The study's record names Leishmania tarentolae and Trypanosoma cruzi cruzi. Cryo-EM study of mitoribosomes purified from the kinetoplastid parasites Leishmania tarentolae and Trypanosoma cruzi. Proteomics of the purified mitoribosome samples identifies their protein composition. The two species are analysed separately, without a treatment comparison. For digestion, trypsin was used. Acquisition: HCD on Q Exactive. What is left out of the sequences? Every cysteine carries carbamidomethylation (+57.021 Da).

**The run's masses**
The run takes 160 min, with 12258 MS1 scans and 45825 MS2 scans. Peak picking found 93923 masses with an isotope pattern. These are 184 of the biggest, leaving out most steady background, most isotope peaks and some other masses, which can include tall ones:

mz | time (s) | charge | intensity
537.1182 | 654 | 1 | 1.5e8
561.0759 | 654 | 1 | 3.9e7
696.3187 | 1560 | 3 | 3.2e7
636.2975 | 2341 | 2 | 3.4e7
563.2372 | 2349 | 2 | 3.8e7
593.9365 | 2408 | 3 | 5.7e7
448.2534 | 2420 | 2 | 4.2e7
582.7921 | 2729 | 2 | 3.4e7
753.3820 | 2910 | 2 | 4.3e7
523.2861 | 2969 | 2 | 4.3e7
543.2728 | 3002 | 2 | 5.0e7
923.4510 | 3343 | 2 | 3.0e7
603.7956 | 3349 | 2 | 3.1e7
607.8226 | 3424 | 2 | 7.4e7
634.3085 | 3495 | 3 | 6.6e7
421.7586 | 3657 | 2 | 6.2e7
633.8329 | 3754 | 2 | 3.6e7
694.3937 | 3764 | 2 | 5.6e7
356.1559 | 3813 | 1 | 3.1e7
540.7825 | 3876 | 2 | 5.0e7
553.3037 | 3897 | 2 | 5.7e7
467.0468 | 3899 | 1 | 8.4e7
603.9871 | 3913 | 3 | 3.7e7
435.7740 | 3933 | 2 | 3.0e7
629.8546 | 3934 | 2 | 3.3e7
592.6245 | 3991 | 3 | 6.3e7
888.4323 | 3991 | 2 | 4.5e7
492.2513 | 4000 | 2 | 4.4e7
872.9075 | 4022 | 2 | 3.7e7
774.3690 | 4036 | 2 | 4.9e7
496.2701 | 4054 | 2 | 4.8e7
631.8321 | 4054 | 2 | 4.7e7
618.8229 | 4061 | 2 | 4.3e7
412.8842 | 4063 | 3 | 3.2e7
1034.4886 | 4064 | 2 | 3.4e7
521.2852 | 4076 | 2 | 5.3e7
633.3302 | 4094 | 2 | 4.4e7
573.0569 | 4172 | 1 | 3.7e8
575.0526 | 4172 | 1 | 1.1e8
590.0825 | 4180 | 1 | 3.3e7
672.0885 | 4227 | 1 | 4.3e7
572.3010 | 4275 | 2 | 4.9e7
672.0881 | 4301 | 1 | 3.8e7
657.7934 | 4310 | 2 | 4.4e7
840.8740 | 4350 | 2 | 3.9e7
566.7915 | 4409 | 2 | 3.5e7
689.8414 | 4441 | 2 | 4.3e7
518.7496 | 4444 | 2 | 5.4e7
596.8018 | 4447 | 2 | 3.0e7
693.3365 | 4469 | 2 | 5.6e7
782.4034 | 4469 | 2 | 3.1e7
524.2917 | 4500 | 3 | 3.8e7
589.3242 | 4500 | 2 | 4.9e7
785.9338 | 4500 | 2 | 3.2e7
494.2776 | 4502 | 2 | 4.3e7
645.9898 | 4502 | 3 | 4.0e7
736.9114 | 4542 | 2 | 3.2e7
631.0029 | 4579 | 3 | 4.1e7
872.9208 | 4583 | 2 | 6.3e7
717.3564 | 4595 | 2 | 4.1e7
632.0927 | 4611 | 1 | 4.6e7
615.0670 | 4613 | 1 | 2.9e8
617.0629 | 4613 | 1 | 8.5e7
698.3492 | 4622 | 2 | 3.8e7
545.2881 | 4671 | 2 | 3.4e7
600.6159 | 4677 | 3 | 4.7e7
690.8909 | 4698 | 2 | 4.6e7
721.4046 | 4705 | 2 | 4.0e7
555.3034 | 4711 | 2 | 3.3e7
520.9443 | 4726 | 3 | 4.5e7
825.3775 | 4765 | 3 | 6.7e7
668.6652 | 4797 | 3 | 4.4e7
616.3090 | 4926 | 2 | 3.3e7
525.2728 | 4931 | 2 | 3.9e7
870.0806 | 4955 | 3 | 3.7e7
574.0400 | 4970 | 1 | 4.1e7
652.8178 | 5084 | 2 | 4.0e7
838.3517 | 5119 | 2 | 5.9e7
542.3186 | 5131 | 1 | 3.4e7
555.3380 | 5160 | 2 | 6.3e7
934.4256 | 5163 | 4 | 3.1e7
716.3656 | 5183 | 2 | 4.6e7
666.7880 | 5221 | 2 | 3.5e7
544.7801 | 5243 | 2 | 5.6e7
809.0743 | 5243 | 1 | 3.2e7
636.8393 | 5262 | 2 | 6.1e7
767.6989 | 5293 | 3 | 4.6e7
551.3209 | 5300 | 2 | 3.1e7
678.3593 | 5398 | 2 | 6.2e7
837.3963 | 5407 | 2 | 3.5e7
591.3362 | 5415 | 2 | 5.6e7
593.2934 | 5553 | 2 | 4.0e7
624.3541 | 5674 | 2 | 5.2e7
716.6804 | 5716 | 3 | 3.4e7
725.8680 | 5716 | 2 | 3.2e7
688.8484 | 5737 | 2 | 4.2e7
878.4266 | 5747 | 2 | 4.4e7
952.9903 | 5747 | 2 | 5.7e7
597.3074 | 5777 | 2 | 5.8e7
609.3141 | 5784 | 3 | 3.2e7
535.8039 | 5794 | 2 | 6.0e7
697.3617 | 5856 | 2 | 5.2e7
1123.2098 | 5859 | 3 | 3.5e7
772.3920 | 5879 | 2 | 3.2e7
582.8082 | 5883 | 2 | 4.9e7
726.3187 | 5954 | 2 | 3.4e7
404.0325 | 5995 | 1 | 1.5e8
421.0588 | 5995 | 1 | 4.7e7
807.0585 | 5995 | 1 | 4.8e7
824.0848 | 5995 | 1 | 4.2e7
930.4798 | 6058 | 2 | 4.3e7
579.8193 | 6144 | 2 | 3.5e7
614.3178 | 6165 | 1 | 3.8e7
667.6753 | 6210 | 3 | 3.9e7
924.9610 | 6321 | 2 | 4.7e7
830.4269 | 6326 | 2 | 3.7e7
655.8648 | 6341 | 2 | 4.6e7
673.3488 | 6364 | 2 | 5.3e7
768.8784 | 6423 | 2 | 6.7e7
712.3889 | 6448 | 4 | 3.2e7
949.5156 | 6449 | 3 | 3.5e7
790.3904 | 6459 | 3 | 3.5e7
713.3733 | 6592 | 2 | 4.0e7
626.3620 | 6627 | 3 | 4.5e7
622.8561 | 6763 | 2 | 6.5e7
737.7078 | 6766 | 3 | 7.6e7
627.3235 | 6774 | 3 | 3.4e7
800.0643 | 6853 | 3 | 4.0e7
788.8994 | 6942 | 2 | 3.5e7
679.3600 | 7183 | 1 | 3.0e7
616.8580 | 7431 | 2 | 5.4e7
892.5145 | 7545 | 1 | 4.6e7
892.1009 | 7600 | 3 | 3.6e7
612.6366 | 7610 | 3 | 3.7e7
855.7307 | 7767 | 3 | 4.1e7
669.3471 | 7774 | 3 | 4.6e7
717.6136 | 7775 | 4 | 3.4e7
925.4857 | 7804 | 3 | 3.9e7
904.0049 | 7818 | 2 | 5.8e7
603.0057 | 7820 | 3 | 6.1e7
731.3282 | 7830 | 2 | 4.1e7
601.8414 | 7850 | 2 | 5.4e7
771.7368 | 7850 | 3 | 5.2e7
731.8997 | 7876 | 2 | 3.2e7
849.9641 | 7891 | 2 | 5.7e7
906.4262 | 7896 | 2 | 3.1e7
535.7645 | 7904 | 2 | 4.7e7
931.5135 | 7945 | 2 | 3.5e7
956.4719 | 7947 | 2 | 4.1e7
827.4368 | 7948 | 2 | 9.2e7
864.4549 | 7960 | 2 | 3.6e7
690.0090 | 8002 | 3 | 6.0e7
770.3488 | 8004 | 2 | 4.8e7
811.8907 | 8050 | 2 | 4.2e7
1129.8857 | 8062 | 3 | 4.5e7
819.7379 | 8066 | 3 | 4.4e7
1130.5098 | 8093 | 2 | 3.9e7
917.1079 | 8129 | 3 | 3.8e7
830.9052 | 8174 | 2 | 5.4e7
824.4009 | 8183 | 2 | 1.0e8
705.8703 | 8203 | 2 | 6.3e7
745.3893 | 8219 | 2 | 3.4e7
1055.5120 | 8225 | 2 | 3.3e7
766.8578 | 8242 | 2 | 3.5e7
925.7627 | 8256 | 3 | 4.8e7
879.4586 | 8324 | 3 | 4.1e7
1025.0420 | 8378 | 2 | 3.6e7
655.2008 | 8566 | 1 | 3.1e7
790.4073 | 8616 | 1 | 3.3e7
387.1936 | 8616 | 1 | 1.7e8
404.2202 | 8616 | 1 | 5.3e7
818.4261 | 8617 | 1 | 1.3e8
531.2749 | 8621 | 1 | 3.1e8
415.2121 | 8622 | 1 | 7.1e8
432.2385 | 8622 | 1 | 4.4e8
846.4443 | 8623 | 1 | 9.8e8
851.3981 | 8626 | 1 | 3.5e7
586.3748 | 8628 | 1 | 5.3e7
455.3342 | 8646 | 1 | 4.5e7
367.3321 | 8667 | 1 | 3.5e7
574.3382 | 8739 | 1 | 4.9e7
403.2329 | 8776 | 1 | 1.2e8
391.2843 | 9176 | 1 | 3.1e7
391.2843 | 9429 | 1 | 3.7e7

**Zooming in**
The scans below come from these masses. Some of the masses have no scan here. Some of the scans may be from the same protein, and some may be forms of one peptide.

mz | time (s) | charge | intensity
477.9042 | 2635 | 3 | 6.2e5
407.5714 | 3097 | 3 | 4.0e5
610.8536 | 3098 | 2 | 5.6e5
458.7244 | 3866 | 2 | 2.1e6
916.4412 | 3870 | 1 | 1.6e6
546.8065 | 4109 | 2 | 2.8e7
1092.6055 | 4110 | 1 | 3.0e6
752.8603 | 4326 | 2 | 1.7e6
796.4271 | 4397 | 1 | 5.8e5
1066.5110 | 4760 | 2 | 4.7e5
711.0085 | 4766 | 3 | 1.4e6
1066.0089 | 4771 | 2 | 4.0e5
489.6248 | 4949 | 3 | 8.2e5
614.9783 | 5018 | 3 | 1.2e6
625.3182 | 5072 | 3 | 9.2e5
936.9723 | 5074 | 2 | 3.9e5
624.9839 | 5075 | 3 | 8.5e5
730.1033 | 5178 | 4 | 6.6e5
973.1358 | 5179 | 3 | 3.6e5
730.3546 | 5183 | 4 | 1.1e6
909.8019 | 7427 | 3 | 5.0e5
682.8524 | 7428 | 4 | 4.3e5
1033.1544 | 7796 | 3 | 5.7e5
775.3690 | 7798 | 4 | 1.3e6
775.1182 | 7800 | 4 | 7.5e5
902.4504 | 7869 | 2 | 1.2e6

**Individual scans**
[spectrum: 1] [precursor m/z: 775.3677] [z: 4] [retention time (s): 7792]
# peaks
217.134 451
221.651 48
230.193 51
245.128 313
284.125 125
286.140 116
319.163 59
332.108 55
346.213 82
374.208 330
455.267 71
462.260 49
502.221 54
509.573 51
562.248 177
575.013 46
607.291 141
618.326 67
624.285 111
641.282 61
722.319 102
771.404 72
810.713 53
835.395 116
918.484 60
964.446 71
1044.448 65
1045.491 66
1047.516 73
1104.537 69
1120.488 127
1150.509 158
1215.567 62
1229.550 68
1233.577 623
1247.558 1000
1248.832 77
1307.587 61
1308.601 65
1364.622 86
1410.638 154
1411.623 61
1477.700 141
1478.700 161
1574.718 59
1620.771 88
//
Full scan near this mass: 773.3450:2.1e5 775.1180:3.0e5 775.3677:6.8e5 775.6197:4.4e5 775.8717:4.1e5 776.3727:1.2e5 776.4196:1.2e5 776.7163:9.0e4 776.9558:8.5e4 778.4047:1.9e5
Assigned peaks: 319.16 y(3); 607.29 y(5); 722.32 y(6); 835.40 y(7); 964.45 y(8); 1150.51 y(10); 1247.56 y(11); 624.29 y(11) 2+; 1410.64 y(12); 1620.77 y(14); 286.14 b(3); 502.22 b(5); 771.40 b(7); 918.48 b(8); 1047.52 b(9); 1104.54 b(10); 1233.58 b(11); 1477.70 b(13); 1229.55 y(11)-H2O; 1215.57 b(11)-H2O; 217.13 internal-PF-CO; 245.13 internal-PF; 284.13 internal-GEP; 332.11 internal-DSE; 374.21 internal-PLY; 455.27 internal-PFPL; 641.28 internal-PGEELD; 1478.70 b(13) 13C
Call: LGDSEIRFEGEPFPLYPGEELDCKDGK isolated at M+1
P(correct): 0.99
Source protein: Major vault protein (LtaPh_0500700, A0A640KE01)

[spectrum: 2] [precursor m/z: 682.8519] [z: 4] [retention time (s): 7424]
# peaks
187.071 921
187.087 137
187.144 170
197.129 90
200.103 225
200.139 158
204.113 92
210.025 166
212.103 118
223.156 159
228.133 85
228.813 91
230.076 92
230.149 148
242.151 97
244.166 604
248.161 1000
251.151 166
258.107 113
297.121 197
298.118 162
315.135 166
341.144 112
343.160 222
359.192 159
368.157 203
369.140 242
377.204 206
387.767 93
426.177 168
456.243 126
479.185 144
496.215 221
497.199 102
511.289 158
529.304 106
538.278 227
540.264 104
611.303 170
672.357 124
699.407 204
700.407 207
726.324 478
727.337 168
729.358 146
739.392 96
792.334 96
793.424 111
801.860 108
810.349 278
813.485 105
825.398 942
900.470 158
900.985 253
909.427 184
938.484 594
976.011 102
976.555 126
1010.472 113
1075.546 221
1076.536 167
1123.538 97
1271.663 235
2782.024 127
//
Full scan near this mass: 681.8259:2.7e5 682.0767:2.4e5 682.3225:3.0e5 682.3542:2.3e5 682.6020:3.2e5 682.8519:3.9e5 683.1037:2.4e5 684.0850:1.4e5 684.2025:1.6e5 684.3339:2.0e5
Assigned peaks: 248.16 y(2); 377.20 y(3); 540.26 y(4); 611.30 y(5); 726.32 y(6); 825.40 y(7); 938.48 y(8); 1075.55 y(9); 538.28 y(9) 2+; 359.19 y(9) 3+; 1271.66 y(11); 729.36 y(13) 2+; 793.42 y(14) 2+; 900.47 y(16) 2+; 200.10 b(2); 230.15 y(2)-H2O; 368.16 b(4)-H2O; 369.14 b(4)-NH3; 496.22 b(5)-H2O; 497.20 b(5)-NH3; 810.35 b(7)-H2O; 909.43 b(8)-H2O; 1010.47 b(9)-H2O; 1123.54 b(10)-H2O; 187.07 internal-GE; 197.13 internal-PV; 200.14 internal-QV-CO; 223.16 internal-HI-CO; 228.13 internal-QV; 251.15 internal-HI; 258.11 internal-EQ
Call: QAGEQWQVTLKDAPVHIVDAYETK isolated at M+2
P(correct): 0.99
Source protein: Major vault protein (LtaPh_0500700, A0A640KE01)

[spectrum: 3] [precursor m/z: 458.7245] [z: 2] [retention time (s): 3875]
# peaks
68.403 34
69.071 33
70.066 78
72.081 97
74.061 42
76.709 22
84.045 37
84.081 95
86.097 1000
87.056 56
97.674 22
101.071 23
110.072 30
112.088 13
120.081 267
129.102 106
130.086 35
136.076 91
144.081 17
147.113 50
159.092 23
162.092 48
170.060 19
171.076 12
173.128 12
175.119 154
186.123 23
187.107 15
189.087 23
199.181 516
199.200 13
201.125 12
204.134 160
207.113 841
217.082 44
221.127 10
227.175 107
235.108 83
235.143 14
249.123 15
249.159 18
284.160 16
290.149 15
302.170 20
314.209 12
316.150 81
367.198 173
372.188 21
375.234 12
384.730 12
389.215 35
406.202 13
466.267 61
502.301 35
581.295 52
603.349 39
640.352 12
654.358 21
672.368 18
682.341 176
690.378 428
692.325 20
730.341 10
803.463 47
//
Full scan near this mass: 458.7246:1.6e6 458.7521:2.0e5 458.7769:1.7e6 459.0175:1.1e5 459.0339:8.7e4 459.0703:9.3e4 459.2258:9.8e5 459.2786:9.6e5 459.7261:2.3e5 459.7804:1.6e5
Assigned peaks: 147.11 y(1); 204.13 y(2); 367.20 y(3); 466.27 y(4); 581.30 y(5); 682.34 y(6); 235.11 b(2); 129.10 y(1)-H2O; 130.09 y(1)-NH3; 186.12 y(2)-H2O; 187.11 y(2)-NH3; 406.20 y(7)-H2O 2+; 207.11 a(2); 316.15 internal-TDV; 72.08 immonium V; 74.06 immonium T; 84.08 immonium K-NH3; 120.08 immonium F; 136.08 immonium Y
Call: SFTDVYGK
P(correct): 0.99
Source protein: Major vault protein (LtaPh_0500700, A0A640KE01)
Likely interfering peptide: IISTIVDR (2+), giving 175.12 y(1); 227.18 b(2); 290.15 y(2); 314.21 b(3); 389.22 y(3); 502.30 y(4); 603.35 y(5); 690.38 y(6); 803.46 y(7)

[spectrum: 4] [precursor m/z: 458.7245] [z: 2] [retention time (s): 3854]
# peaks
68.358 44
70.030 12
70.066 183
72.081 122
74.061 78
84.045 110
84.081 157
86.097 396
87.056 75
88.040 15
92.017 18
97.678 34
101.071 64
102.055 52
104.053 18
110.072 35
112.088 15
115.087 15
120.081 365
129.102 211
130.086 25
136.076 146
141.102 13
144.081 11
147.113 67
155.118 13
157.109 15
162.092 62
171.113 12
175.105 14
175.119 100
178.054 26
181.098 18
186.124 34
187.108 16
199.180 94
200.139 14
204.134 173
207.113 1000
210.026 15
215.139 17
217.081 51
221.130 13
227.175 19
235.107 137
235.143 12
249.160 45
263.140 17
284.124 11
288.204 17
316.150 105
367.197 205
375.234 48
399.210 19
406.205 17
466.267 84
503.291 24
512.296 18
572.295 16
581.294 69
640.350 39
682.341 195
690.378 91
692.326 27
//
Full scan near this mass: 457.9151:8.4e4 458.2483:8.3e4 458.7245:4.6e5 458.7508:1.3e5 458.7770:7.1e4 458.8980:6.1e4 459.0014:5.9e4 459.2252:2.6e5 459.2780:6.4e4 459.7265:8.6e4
Same precursor as scan 3 and at about the same time. Recurring here: that scan's b(2), y(1), y(2), y(3), y(4), y(5) and y(6).
Assigned peaks: 147.11 y(1); 204.13 y(2); 367.20 y(3); 466.27 y(4); 581.29 y(5); 682.34 y(6); 235.11 b(2); 129.10 y(1)-H2O; 130.09 y(1)-NH3; 186.12 y(2)-H2O; 187.11 y(2)-NH3; 406.21 y(7)-H2O 2+; 207.11 a(2); 217.08 internal-TD; 235.14 internal-VY-CO; 263.14 internal-VY; 316.15 internal-TDV; 72.08 immonium V; 74.06 immonium T; 84.08 immonium K-NH3; 88.04 immonium D; 120.08 immonium F; 136.08 immonium Y
Call: SFTDVYGK
P(correct): 0.99
Source protein: Major vault protein (LtaPh_0500700, A0A640KE01)

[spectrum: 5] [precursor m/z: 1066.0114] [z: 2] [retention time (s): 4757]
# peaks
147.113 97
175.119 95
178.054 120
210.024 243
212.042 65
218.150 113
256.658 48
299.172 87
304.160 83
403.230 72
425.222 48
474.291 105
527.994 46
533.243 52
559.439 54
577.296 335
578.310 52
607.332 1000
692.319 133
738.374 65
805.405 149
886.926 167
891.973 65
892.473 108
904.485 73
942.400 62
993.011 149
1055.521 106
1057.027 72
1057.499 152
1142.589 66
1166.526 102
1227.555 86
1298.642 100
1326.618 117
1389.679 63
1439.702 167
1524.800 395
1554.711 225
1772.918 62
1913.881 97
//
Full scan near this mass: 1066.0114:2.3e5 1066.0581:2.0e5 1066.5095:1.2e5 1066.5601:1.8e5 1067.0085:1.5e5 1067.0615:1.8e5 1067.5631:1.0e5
Assigned peaks: 147.11 y(1); 218.15 y(2); 403.23 y(4); 577.30 y(6); 692.32 y(7); 805.41 y(8); 904.49 y(9); 1389.68 y(14); 942.40 b(8); 1227.56 b(11); 1326.62 b(12); 1439.70 b(13); 1554.71 b(14); 1913.88 b(18); 1057.50 prec-NH3 2+
Call: NPCVRDEAGEVVLDSSGQAK
P(correct): 0.90
Source protein: Major vault protein (LtaPh_0500700, A0A640KE01)

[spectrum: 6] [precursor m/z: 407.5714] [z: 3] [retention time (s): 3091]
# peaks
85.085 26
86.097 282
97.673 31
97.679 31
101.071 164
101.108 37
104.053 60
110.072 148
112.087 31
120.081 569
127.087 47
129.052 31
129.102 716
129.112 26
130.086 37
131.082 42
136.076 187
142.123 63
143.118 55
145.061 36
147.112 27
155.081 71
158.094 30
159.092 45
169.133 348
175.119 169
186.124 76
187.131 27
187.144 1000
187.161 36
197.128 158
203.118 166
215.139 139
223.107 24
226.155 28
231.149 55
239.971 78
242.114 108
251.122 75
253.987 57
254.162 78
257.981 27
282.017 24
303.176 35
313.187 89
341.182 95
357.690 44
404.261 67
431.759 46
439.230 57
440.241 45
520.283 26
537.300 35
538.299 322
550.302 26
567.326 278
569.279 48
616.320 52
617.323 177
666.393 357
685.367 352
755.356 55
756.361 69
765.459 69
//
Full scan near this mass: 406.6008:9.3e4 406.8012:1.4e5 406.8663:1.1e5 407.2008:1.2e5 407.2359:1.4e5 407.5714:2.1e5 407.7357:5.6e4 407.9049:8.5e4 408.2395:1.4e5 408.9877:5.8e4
Assigned peaks: 147.11 y(1); 404.26 y(3); 567.33 y(4); 666.39 y(5); 765.46 y(6); 431.76 y(7) 2+; 215.14 b(2); 129.10 y(1)-H2O; 130.09 y(1)-NH3; 550.30 y(4)-NH3; 197.13 b(2)-H2O; 341.18 b(4)-H2O; 537.30 b(6)-H2O; 187.14 a(2); 242.11 internal-SGP; 520.28 internal-VYTR; 86.10 immonium L/I; 101.11 immonium K; 112.09 immonium R-NH3; 129.11 immonium R; 136.08 immonium Y
Call: TLSGPVVYTRK
P(correct): 0.99
Source protein: Major vault protein (LtaPh_0500700, A0A640KE01)

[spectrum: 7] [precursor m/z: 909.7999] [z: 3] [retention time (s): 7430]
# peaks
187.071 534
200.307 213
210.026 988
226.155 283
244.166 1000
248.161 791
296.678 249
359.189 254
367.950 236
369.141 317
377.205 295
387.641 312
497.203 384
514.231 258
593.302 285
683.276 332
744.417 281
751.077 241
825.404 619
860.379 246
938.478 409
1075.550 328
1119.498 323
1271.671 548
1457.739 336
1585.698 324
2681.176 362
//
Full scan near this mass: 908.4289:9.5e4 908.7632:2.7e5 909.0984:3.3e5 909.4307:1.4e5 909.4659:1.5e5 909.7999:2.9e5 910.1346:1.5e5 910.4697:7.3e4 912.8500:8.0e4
Assigned peaks: 248.16 y(2); 377.21 y(3); 825.40 y(7); 938.48 y(8); 1075.55 y(9); 1271.67 y(11); 1457.74 y(13); 514.23 b(5); 593.30 y(5)-H2O; 369.14 b(4)-NH3; 497.20 b(5)-NH3; 683.28 b(6)-NH3; 187.07 internal-GE
Call: QAGEQWQVTLKDAPVHIVDAYETK isolated at M+1
P(correct): 0.90
Source protein: Major vault protein (LtaPh_0500700, A0A640KE01)

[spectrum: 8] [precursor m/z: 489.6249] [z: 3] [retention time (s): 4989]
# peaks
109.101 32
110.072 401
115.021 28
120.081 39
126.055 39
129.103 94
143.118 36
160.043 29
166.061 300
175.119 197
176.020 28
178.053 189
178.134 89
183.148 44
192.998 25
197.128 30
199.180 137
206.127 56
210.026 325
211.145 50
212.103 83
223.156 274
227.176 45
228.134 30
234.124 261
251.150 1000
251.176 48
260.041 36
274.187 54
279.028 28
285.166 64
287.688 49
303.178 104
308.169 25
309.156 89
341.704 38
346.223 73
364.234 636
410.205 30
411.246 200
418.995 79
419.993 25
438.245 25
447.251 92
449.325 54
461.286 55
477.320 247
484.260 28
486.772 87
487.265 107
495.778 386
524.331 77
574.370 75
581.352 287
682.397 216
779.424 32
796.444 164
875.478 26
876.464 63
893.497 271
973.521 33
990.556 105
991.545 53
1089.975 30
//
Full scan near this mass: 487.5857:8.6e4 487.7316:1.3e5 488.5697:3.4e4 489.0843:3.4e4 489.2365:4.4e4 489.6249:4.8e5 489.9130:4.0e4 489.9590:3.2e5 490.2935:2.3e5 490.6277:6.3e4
Assigned peaks: 175.12 y(1); 274.19 y(2); 411.25 y(3); 206.13 y(3) 2+; 524.33 y(4); 581.35 y(5); 682.40 y(6); 341.70 y(6) 2+; 796.44 y(7); 893.50 y(8); 447.25 y(8) 2+; 990.56 y(9); 495.78 y(9) 2+; 251.15 b(2); 364.23 b(3); 477.32 b(4); 574.37 b(5); 287.69 b(5) 2+; 875.48 y(8)-H2O; 876.46 y(8)-NH3; 438.25 y(8)-H2O 2+; 973.52 y(9)-NH3; 486.77 y(9)-H2O 2+; 487.27 y(9)-NH3 2+; 346.22 b(3)-H2O; 223.16 a(2); 449.33 a(4); 183.15 internal-IP-CO; 199.18 internal-LI-CO; 211.15 internal-IP; 212.10 internal-PN; 227.18 internal-LI; 308.17 internal-GLH; 309.16 internal-PPN; 410.21 internal-PPNT; 461.29 internal-HLIP; 110.07 immonium H
Call: LHLIPPNTGLHVR
P(correct): 0.99
Source protein: Major vault protein (LtaPh_0500700, A0A640KE01)

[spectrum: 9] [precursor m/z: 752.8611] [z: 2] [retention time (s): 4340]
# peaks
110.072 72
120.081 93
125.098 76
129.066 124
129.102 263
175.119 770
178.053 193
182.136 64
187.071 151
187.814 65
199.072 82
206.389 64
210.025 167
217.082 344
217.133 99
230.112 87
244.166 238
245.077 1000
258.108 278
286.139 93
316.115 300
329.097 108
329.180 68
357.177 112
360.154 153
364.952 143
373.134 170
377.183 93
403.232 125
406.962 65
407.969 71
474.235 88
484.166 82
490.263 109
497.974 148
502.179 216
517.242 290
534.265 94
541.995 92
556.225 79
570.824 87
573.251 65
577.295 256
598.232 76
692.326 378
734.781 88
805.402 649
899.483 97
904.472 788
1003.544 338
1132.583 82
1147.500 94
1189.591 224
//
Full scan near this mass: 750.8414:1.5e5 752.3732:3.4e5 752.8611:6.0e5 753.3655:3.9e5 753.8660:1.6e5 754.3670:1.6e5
Against scan 5, the neutral mass is about 626.30 Da lighter. Shared peaks include scan 5's y(4), y(6), y(7), y(8) and y(9).
Assigned peaks: 403.23 y(4); 490.26 y(5); 577.30 y(6); 692.33 y(7); 805.40 y(8); 904.47 y(9); 1003.54 y(10); 1132.58 y(11); 1189.59 y(12); 245.08 b(2); 316.12 b(3); 373.13 b(4); 502.18 b(5); 129.10 y(1)-H2O; 329.18 y(3)-NH3; 484.17 b(5)-H2O; 217.08 a(2); 129.07 internal-AG; 187.07 internal-GE; 258.11 internal-EAG; 286.14 internal-GEV; 357.18 internal-AGEV; 360.15 internal-SSGQ
Call: DEAGEVVLDSSGQAK
P(correct): 0.99
Source protein: Major vault protein (LtaPh_0500700, A0A640KE01)

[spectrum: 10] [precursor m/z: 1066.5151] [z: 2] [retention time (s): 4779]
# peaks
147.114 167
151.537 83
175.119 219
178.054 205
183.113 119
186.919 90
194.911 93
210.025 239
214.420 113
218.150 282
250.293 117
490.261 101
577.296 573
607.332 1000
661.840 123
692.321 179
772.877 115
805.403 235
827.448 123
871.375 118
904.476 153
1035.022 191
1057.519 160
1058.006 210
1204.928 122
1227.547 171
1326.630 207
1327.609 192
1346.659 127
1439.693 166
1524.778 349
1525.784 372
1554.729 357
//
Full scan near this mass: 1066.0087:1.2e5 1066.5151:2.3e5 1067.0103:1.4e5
Assigned peaks: 147.11 y(1); 218.15 y(2); 490.26 y(5); 577.30 y(6); 692.32 y(7); 805.40 y(8); 904.48 y(9); 871.38 b(7); 1227.55 b(11); 1326.63 b(12); 1439.69 b(13); 1554.73 b(14)
Call: NPCVRDEAGEVVLDSSGQAK isolated at M+1
P(correct): 0.90
Source protein: Major vault protein (LtaPh_0500700, A0A640KE01)

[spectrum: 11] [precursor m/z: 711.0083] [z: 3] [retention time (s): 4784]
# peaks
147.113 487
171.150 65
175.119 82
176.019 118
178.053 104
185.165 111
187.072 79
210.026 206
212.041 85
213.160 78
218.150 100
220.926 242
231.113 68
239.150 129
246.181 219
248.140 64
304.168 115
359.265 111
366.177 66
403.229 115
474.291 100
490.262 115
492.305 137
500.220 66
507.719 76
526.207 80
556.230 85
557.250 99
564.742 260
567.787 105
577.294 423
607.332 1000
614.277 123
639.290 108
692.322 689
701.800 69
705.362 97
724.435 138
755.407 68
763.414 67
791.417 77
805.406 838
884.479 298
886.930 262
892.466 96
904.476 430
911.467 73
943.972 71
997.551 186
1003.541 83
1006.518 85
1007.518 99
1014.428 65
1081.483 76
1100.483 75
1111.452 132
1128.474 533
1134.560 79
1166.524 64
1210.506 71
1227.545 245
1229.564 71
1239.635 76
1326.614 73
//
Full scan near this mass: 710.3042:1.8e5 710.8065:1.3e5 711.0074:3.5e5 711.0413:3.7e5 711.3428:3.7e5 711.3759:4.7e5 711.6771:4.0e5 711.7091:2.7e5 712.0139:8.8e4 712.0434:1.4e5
The same neutral mass as scan 5, in a different charge state and at about the same time. Recurring here: scan 5's b(12), y(1), y(2), y(4), y(6), y(7), y(8) and y(9).
Assigned peaks: 147.11 y(1); 218.15 y(2); 403.23 y(4); 490.26 y(5); 577.29 y(6); 692.32 y(7); 805.41 y(8); 904.48 y(9); 1003.54 y(10); 500.22 b(9) 2+; 1128.47 b(10); 564.74 b(10) 2+; 1227.55 b(11); 614.28 b(11) 2+; 1326.61 b(12); 1111.45 b(10)-NH3; 556.23 b(10)-NH3 2+; 1210.51 b(11)-NH3; 1100.48 a(10); 185.17 internal-VL-CO; 187.07 internal-GE; 213.16 internal-VL
Call: NPCVRDEAGEVVLDSSGQAK
P(correct): 0.99
Source protein: Major vault protein (LtaPh_0500700, A0A640KE01)
Likely interfering peptide: VRHVDPSTNQLCHLDIVK (3+), giving 246.18 y(2); 359.27 y(3); 474.29 y(4); 492.31 b(4); 607.33 b(5); 724.44 y(6); 791.42 b(7); 892.47 b(8); 997.55 y(8); 1134.56 b(10)

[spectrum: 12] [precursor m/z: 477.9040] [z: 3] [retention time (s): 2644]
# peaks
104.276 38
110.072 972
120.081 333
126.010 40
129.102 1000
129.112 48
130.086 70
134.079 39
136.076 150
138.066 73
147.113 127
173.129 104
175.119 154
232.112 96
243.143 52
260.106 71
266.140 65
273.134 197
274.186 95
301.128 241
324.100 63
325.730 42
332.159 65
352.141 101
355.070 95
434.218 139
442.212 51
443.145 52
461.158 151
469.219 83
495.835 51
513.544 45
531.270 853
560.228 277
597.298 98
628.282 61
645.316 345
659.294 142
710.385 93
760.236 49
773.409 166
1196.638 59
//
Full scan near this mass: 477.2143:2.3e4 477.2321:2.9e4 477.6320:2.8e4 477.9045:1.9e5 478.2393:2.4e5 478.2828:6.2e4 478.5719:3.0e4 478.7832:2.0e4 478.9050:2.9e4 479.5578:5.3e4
Assigned peaks: 175.12 y(1); 274.19 y(2); 434.22 y(3); 531.27 y(4); 266.14 y(4) 2+; 645.32 y(5); 773.41 y(6); 301.13 b(2); 461.16 b(3); 560.23 b(4); 659.29 b(5); 628.28 y(5)-NH3; 443.15 b(3)-H2O; 442.21 b(7)-H2O 2+; 273.13 a(2); 232.11 internal-CV-CO; 243.14 internal-KN; 260.11 internal-CV; 324.10 internal-YC; 110.07 immonium H; 129.11 immonium R; 136.08 immonium Y
Call: HYCVVKNPCVR
P(correct): 0.99
Source protein: Major vault protein (LtaPh_0500700, A0A640KE01)

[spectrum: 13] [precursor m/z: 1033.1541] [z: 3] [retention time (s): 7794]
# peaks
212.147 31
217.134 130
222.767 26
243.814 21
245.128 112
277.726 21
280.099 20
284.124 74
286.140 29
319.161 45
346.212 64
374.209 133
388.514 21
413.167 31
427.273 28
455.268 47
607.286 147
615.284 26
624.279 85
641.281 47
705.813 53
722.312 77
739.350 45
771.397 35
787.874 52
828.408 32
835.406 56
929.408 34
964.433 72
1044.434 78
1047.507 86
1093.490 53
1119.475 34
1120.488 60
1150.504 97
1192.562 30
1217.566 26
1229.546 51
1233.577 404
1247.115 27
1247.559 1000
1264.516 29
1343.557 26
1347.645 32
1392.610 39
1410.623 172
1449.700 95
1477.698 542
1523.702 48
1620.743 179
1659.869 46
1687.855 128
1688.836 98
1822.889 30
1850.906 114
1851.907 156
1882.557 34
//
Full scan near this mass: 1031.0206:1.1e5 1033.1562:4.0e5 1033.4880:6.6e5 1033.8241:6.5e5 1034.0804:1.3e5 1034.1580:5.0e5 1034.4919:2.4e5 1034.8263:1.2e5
Assigned peaks: 319.16 y(3); 607.29 y(5); 722.31 y(6); 835.41 y(7); 964.43 y(8); 1093.49 y(9); 1150.50 y(10); 1247.56 y(11); 624.28 y(11) 2+; 1410.62 y(12); 705.81 y(12) 2+; 1523.70 y(13); 1620.74 y(14); 286.14 b(3); 771.40 b(7); 1047.51 b(9); 1233.58 b(11); 1477.70 b(13); 739.35 b(13) 2+; 787.87 b(14) 2+; 1687.86 b(15); 1850.91 b(16); 1229.55 y(11)-H2O; 615.28 y(11)-H2O 2+; 1392.61 y(12)-H2O; 1449.70 a(13); 1822.89 a(16); 217.13 internal-PF-CO; 245.13 internal-PF; 284.12 internal-GEP; 374.21 internal-PLY; 413.17 internal-EGEP; 455.27 internal-PFPL; 641.28 internal-PGEELD; 1851.91 b(16) 13C
Call: LGDSEIRFEGEPFPLYPGEELDCKDGK
P(correct): 0.99
Source protein: Major vault protein (LtaPh_0500700, A0A640KE01)

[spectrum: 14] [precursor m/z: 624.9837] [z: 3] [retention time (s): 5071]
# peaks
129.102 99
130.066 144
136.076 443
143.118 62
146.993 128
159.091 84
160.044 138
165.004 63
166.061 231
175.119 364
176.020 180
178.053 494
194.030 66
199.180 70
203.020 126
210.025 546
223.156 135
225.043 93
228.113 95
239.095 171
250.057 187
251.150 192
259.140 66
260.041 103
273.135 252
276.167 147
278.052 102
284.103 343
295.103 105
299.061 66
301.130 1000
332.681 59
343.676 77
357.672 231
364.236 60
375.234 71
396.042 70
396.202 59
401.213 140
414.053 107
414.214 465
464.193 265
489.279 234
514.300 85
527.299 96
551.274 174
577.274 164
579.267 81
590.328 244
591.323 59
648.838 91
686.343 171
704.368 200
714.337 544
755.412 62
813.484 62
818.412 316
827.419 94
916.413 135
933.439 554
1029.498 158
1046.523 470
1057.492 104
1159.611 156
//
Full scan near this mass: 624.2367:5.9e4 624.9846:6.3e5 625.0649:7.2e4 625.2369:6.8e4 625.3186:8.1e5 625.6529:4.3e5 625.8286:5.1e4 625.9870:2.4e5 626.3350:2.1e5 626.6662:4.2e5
Assigned peaks: 175.12 y(1); 276.17 y(2); 375.23 y(3); 489.28 y(4); 590.33 y(5); 704.37 y(6); 818.41 y(7); 933.44 y(8); 1046.52 y(9); 1159.61 y(10); 648.84 y(11) 2+; 301.13 b(2); 464.19 b(3); 577.27 b(4); 714.34 b(5); 357.67 b(5) 2+; 827.42 b(6); 414.21 b(6) 2+; 259.14 y(2)-NH3; 916.41 y(8)-NH3; 1029.50 y(9)-NH3; 273.14 a(2); 686.34 a(5); 223.16 internal-IH-CO; 251.15 internal-IH; 364.24 internal-IHI; 527.30 internal-YIHI; 551.27 internal-HYIH; 136.08 immonium Y
Call: YHYIHILDNNTNVTR
P(correct): 0.99
Source protein: Major vault protein (LtaPh_0500700, A0A640KE01)

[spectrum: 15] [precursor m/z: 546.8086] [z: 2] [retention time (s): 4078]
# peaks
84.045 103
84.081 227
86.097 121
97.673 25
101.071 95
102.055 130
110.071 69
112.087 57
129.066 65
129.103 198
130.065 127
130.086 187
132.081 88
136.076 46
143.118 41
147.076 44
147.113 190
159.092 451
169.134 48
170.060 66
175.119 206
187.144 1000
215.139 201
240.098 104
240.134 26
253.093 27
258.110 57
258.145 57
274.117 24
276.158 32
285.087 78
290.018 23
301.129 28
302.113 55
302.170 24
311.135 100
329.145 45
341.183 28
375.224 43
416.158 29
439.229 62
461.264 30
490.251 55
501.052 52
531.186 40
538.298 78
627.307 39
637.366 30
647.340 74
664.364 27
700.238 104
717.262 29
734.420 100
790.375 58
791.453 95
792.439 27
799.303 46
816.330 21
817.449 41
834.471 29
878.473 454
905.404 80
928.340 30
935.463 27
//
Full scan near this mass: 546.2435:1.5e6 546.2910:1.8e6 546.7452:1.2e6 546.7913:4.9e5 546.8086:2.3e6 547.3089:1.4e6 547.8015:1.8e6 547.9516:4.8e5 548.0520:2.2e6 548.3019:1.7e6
Compared with scan 6, this peptide measures about 128.09 Da lighter. The peaks in common include that scan's b(2). Shifted by that mass: scan 6's y(4) to 439.23 (y(3) here), y(5) to 538.30 (y(4) here), y(6) to 637.37 (y(5) here).
Assigned peaks: 175.12 y(1); 439.23 y(3); 538.30 y(4); 637.37 y(5); 734.42 y(6); 878.47 y(8); 215.14 b(2); 302.17 b(3); 817.45 b(8); 341.18 b(4)-H2O; 187.14 a(2); 240.13 internal-LSG-H2O; 258.15 internal-LSG; 86.10 immonium L/I; 112.09 immonium R-NH3; 136.08 immonium Y
Call: TLSGPVVYTR
P(correct): 0.99
Source protein: Major vault protein (LtaPh_0500700, A0A640KE01)
Likely interfering peptide: WDYHDVEK (2+), giving 147.11 y(1); 302.11 b(2); 375.22 y(3); 490.25 y(4); 627.31 y(5); 717.26 b(5); 790.38 y(6); 816.33 b(6); 905.40 y(7)

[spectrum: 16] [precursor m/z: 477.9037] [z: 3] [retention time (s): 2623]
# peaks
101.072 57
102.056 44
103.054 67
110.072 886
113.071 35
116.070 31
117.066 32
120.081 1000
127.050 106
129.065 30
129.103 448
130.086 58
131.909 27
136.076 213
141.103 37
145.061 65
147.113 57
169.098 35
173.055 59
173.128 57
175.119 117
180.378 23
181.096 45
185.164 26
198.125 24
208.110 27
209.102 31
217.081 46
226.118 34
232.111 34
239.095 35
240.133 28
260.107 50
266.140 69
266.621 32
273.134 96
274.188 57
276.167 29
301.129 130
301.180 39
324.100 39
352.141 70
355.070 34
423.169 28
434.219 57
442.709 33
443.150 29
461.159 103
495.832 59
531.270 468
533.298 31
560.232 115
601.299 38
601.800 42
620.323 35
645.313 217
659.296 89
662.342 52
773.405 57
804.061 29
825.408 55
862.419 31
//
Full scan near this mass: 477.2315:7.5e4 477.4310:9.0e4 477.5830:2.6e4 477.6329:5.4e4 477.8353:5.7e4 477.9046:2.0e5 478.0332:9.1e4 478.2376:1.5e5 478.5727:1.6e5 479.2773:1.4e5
Same precursor as scan 12 and at about the same time. The peaks in common include that scan's b(5), y(1), y(2), y(3), y(4), y(4) 2+, y(5) and y(6).
Assigned peaks: 175.12 y(1); 274.19 y(2); 434.22 y(3); 531.27 y(4); 266.14 y(4) 2+; 645.31 y(5); 773.41 y(6); 301.13 b(2); 461.16 b(3); 560.23 b(4); 659.30 b(5); 209.10 y(3)-NH3 2+; 443.15 b(3)-H2O; 442.71 b(7)-NH3 2+; 273.13 a(2); 232.11 internal-CV-CO; 260.11 internal-CV; 324.10 internal-YC; 423.17 internal-YCV; 110.07 immonium H; 136.08 immonium Y
Call: HYCVVKNPCVR
P(correct): 0.99
Source protein: Major vault protein (LtaPh_0500700, A0A640KE01)

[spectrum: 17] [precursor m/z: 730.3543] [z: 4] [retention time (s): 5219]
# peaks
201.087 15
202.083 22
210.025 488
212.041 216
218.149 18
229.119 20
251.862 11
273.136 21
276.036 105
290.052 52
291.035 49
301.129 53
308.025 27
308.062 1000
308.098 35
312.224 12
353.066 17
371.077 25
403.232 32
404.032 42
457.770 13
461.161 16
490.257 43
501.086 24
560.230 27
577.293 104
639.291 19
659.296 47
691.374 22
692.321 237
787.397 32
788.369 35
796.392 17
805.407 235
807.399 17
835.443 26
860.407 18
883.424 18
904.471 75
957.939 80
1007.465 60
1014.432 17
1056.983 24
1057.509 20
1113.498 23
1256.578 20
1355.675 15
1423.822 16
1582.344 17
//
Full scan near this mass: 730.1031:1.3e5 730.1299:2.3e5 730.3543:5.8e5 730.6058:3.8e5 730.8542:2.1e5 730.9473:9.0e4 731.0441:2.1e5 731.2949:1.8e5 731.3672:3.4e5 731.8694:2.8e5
Assigned peaks: 218.15 y(2); 403.23 y(4); 490.26 y(5); 577.29 y(6); 692.32 y(7); 805.41 y(8); 904.47 y(9); 301.13 b(2); 461.16 b(3); 560.23 b(4); 659.30 b(5); 787.40 b(6); 957.94 b(16) 2+; 1007.47 b(17) 2+; 788.37 y(8)-NH3; 1057.51 y(20)-NH3 2+; 883.42 b(7)-H2O; 273.14 a(2)
Call: HYCVVKNPCVRDEAGEVVLDSSGQAK isolated at M+1
P(correct): 0.99
Source protein: Major vault protein (LtaPh_0500700, A0A640KE01)

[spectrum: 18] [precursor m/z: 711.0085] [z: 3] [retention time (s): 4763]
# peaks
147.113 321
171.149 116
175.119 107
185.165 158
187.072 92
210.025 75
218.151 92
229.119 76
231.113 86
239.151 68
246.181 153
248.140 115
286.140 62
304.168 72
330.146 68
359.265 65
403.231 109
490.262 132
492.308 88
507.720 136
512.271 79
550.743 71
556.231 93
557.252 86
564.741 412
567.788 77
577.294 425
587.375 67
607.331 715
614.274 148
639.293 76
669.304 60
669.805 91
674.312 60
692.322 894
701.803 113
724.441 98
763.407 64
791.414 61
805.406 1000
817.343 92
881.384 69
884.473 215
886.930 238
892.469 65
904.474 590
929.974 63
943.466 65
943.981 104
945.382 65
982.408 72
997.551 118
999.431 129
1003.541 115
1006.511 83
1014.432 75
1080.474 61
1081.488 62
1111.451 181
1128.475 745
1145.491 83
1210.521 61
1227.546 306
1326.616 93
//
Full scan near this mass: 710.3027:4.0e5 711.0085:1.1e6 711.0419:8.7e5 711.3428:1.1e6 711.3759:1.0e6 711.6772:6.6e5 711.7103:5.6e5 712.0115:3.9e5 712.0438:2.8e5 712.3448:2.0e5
Same precursor as scan 11 and at about the same time. Recurring here: scan 11's y(2), y(4), y(5), y(6), y(7), y(8), y(9) and y(10).
Assigned peaks: 147.11 y(1); 218.15 y(2); 403.23 y(4); 490.26 y(5); 577.29 y(6); 692.32 y(7); 805.41 y(8); 904.47 y(9); 1003.54 y(10); 999.43 b(9); 1128.48 b(10); 564.74 b(10) 2+; 1227.55 b(11); 614.27 b(11) 2+; 1326.62 b(12); 674.31 y(7)-H2O; 982.41 b(9)-NH3; 1111.45 b(10)-NH3; 556.23 b(10)-NH3 2+; 1210.52 b(11)-NH3; 187.07 internal-GE; 229.12 internal-EV; 286.14 internal-GEV
Call: NPCVRDEAGEVVLDSSGQAK
P(correct): 0.99
Source protein: Major vault protein (LtaPh_0500700, A0A640KE01)
Likely interfering peptide: VRHVDPSTNQLCHLDIVK (3+), giving 246.18 y(2); 359.27 y(3); 492.31 b(4); 587.38 y(5); 607.33 b(5); 724.44 y(6); 791.41 b(7); 884.47 y(7); 892.47 b(8); 997.55 y(8); 1006.51 b(9)

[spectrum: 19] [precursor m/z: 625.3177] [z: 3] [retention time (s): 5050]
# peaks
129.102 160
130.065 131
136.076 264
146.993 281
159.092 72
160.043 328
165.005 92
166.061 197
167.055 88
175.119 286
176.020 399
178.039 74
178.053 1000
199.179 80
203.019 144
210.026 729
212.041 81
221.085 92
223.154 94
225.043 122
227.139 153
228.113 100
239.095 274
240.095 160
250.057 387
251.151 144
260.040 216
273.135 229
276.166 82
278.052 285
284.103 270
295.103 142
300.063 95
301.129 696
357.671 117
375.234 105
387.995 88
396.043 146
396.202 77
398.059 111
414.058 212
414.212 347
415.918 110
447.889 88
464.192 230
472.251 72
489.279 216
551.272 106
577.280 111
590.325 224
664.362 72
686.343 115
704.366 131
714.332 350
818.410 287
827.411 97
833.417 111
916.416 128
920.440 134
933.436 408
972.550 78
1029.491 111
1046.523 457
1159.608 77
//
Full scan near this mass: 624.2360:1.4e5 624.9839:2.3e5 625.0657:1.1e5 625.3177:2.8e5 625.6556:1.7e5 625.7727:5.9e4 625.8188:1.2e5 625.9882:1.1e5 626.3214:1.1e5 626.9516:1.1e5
Assigned peaks: 175.12 y(1); 276.17 y(2); 375.23 y(3); 489.28 y(4); 590.33 y(5); 704.37 y(6); 818.41 y(7); 933.44 y(8); 1046.52 y(9); 1159.61 y(10); 301.13 b(2); 464.19 b(3); 577.28 b(4); 714.33 b(5); 357.67 b(5) 2+; 827.41 b(6); 414.21 b(6) 2+; 472.25 y(4)-NH3; 916.42 y(8)-NH3; 1029.49 y(9)-NH3; 273.14 a(2); 686.34 a(5); 551.27 internal-HYIH; 136.08 immonium Y
Call: YHYIHILDNNTNVTR isolated at M+1
P(correct): 0.99
Source protein: Major vault protein (LtaPh_0500700, A0A640KE01)

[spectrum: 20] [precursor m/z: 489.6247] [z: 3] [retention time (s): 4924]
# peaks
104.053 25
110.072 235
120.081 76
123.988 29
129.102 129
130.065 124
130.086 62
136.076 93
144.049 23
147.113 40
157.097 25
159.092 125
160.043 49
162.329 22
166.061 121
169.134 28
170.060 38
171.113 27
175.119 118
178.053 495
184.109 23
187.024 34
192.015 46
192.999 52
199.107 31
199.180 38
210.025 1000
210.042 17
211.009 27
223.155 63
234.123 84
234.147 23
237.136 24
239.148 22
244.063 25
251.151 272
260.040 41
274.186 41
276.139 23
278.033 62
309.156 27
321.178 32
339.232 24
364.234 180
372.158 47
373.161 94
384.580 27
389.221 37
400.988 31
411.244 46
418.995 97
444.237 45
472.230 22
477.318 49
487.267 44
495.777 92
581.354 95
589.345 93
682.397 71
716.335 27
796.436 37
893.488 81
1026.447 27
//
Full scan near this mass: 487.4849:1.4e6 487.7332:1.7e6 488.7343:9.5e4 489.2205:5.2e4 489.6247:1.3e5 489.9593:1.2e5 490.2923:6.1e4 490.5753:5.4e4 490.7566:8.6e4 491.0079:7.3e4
The same precursor as scan 8. The peaks in common include scan 8's y(1), y(2), y(3), y(5), y(6), y(7), y(8) and y(9) 2+.
Assigned peaks: 175.12 y(1); 274.19 y(2); 411.24 y(3); 581.35 y(5); 682.40 y(6); 796.44 y(7); 893.49 y(8); 495.78 y(9) 2+; 251.15 b(2); 364.23 b(3); 477.32 b(4); 487.27 y(9)-NH3 2+; 223.16 a(2); 309.16 internal-PPN; 110.07 immonium H
Call: LHLIPPNTGLHVR
P(correct): 0.99
Source protein: Major vault protein (LtaPh_0500700, A0A640KE01)

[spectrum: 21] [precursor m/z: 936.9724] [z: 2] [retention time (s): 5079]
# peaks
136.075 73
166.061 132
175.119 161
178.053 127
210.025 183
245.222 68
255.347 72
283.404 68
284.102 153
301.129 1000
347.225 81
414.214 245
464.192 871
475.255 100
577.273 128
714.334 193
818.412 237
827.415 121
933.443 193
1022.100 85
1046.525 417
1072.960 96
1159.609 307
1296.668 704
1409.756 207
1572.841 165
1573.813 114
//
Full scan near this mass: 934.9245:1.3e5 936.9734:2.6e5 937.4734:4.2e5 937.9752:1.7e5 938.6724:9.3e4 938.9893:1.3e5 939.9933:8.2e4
Same neutral mass as scan 14, in a different charge state and at about the same time. Shared peaks include that scan's b(4), b(5), b(6), y(1), y(7), y(8), y(9) and y(10).
Assigned peaks: 175.12 y(1); 818.41 y(7); 933.44 y(8); 1046.53 y(9); 1159.61 y(10); 1296.67 y(11); 1409.76 y(12); 301.13 b(2); 464.19 b(3); 577.27 b(4); 714.33 b(5); 827.42 b(6); 414.21 internal-HYI; 136.08 immonium Y
Call: YHYIHILDNNTNVTR
P(correct): 0.99
Source protein: Major vault protein (LtaPh_0500700, A0A640KE01)

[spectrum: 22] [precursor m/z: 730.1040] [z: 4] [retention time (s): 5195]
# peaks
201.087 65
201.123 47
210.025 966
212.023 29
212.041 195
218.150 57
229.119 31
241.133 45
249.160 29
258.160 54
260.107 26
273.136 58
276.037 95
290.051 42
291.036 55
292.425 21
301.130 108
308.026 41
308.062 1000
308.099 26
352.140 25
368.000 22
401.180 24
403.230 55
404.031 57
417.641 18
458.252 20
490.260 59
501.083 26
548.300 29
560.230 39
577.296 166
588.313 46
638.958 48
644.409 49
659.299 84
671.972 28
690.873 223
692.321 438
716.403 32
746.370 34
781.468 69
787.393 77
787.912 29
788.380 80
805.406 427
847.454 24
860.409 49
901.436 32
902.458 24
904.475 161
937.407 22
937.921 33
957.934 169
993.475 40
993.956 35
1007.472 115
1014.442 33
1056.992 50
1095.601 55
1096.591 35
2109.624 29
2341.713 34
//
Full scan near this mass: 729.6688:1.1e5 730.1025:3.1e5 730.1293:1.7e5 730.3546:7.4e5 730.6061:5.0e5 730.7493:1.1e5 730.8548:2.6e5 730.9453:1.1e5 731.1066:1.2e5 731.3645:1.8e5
Relative to scan 5, the neutral mass is about 786.38 Da heavier. Shared peaks include that scan's y(2), y(4), y(6), y(7), y(8) and y(9).
Assigned peaks: 218.15 y(2); 403.23 y(4); 490.26 y(5); 577.30 y(6); 692.32 y(7); 805.41 y(8); 904.48 y(9); 301.13 b(2); 560.23 b(4); 659.30 b(5); 787.39 b(6); 901.44 b(7); 957.93 b(16) 2+; 638.96 b(16) 3+; 1007.47 b(17) 2+; 201.12 y(2)-NH3; 788.38 y(8)-NH3; 273.14 a(2); 401.18 internal-RDE
Call: HYCVVKNPCVRDEAGEVVLDSSGQAK
P(correct): 0.99
Source protein: Major vault protein (LtaPh_0500700, A0A640KE01)

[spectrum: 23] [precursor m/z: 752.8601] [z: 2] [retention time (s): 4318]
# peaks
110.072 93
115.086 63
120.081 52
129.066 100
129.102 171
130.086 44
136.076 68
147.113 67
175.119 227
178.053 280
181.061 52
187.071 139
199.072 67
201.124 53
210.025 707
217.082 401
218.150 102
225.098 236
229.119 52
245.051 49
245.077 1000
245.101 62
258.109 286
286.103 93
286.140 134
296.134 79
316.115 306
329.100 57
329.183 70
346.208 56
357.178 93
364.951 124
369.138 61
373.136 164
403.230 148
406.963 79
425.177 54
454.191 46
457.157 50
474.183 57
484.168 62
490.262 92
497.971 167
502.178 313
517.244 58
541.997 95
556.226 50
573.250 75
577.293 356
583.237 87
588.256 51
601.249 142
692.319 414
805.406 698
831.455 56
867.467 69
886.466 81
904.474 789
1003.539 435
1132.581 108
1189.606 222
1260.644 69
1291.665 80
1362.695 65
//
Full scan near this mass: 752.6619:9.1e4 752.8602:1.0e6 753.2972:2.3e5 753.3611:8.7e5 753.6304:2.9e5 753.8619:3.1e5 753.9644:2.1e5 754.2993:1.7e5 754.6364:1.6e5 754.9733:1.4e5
Same precursor as scan 9 and at about the same time. Shared peaks include that scan's y(5), y(6), y(7), y(8), y(9), y(10), y(11) and y(12).
Assigned peaks: 147.11 y(1); 218.15 y(2); 346.21 y(3); 403.23 y(4); 490.26 y(5); 577.29 y(6); 692.32 y(7); 805.41 y(8); 904.47 y(9); 1003.54 y(10); 1132.58 y(11); 1189.61 y(12); 1260.64 y(13); 245.08 b(2); 316.12 b(3); 373.14 b(4); 502.18 b(5); 601.25 b(6); 129.10 y(1)-H2O; 130.09 y(1)-NH3; 201.12 y(2)-NH3; 329.18 y(3)-NH3; 886.47 y(9)-H2O; 484.17 b(5)-H2O; 583.24 b(6)-H2O; 217.08 a(2); 474.18 a(5); 573.25 a(6); 129.07 internal-AG; 187.07 internal-GE; 229.12 internal-EV; 258.11 internal-EAG; 286.14 internal-GEV; 357.18 internal-AGEV
Call: DEAGEVVLDSSGQAK
P(correct): 0.99
Source protein: Major vault protein (LtaPh_0500700, A0A640KE01)

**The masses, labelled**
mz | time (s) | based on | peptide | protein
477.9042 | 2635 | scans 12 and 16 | HYCVVKNPCVR | Major vault protein (A0A640KE01)
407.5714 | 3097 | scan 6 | TLSGPVVYTRK | Major vault protein (A0A640KE01)
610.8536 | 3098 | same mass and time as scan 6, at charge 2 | TLSGPVVYTRK | Major vault protein (A0A640KE01)
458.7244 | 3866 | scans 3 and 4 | SFTDVYGK | Major vault protein (A0A640KE01)
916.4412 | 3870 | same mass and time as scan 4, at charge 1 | SFTDVYGK | Major vault protein (A0A640KE01)
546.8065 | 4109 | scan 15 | TLSGPVVYTR | Major vault protein (A0A640KE01)
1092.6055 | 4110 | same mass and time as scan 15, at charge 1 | TLSGPVVYTR | Major vault protein (A0A640KE01)
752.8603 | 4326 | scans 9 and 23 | DEAGEVVLDSSGQAK | Major vault protein (A0A640KE01)
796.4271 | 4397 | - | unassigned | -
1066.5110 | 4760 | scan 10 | NPCVRDEAGEVVLDSSGQAK isolated at M+1 | Major vault protein (A0A640KE01)
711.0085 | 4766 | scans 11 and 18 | NPCVRDEAGEVVLDSSGQAK | Major vault protein (A0A640KE01)
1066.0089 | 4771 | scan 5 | NPCVRDEAGEVVLDSSGQAK | Major vault protein (A0A640KE01)
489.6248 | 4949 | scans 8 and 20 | LHLIPPNTGLHVR | Major vault protein (A0A640KE01)
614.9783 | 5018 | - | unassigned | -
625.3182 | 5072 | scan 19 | YHYIHILDNNTNVTR isolated at M+1 | Major vault protein (A0A640KE01)
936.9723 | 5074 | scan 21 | YHYIHILDNNTNVTR | Major vault protein (A0A640KE01)
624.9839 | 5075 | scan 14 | YHYIHILDNNTNVTR | Major vault protein (A0A640KE01)
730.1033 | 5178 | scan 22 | HYCVVKNPCVRDEAGEVVLDSSGQAK | Major vault protein (A0A640KE01)
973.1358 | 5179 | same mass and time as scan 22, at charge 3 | HYCVVKNPCVRDEAGEVVLDSSGQAK | Major vault protein (A0A640KE01)
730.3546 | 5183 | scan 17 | HYCVVKNPCVRDEAGEVVLDSSGQAK isolated at M+1 | Major vault protein (A0A640KE01)
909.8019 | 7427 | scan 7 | QAGEQWQVTLKDAPVHIVDAYETK isolated at M+1 | Major vault protein (A0A640KE01)
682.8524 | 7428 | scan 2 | QAGEQWQVTLKDAPVHIVDAYETK isolated at M+2 | Major vault protein (A0A640KE01)
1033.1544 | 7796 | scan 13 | LGDSEIRFEGEPFPLYPGEELDCKDGK | Major vault protein (A0A640KE01)
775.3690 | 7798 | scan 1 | LGDSEIRFEGEPFPLYPGEELDCKDGK isolated at M+1 | Major vault protein (A0A640KE01)
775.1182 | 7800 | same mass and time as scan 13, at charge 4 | LGDSEIRFEGEPFPLYPGEELDCKDGK | Major vault protein (A0A640KE01)
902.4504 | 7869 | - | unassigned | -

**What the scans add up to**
- Scans 1, 2, 3, 4, 5, 6, 7, 8, 9, 10, 11, 12, 13, 14, 15, 16, 17, 18, 19, 20, 21, 22 and 23: 11 peptides of Major vault protein (LtaPh_0500700, A0A640KE01). These scans cover residues 11-36, 55-80, 83-109, 114-126, 235-242 and 245-268 of its 833 residues.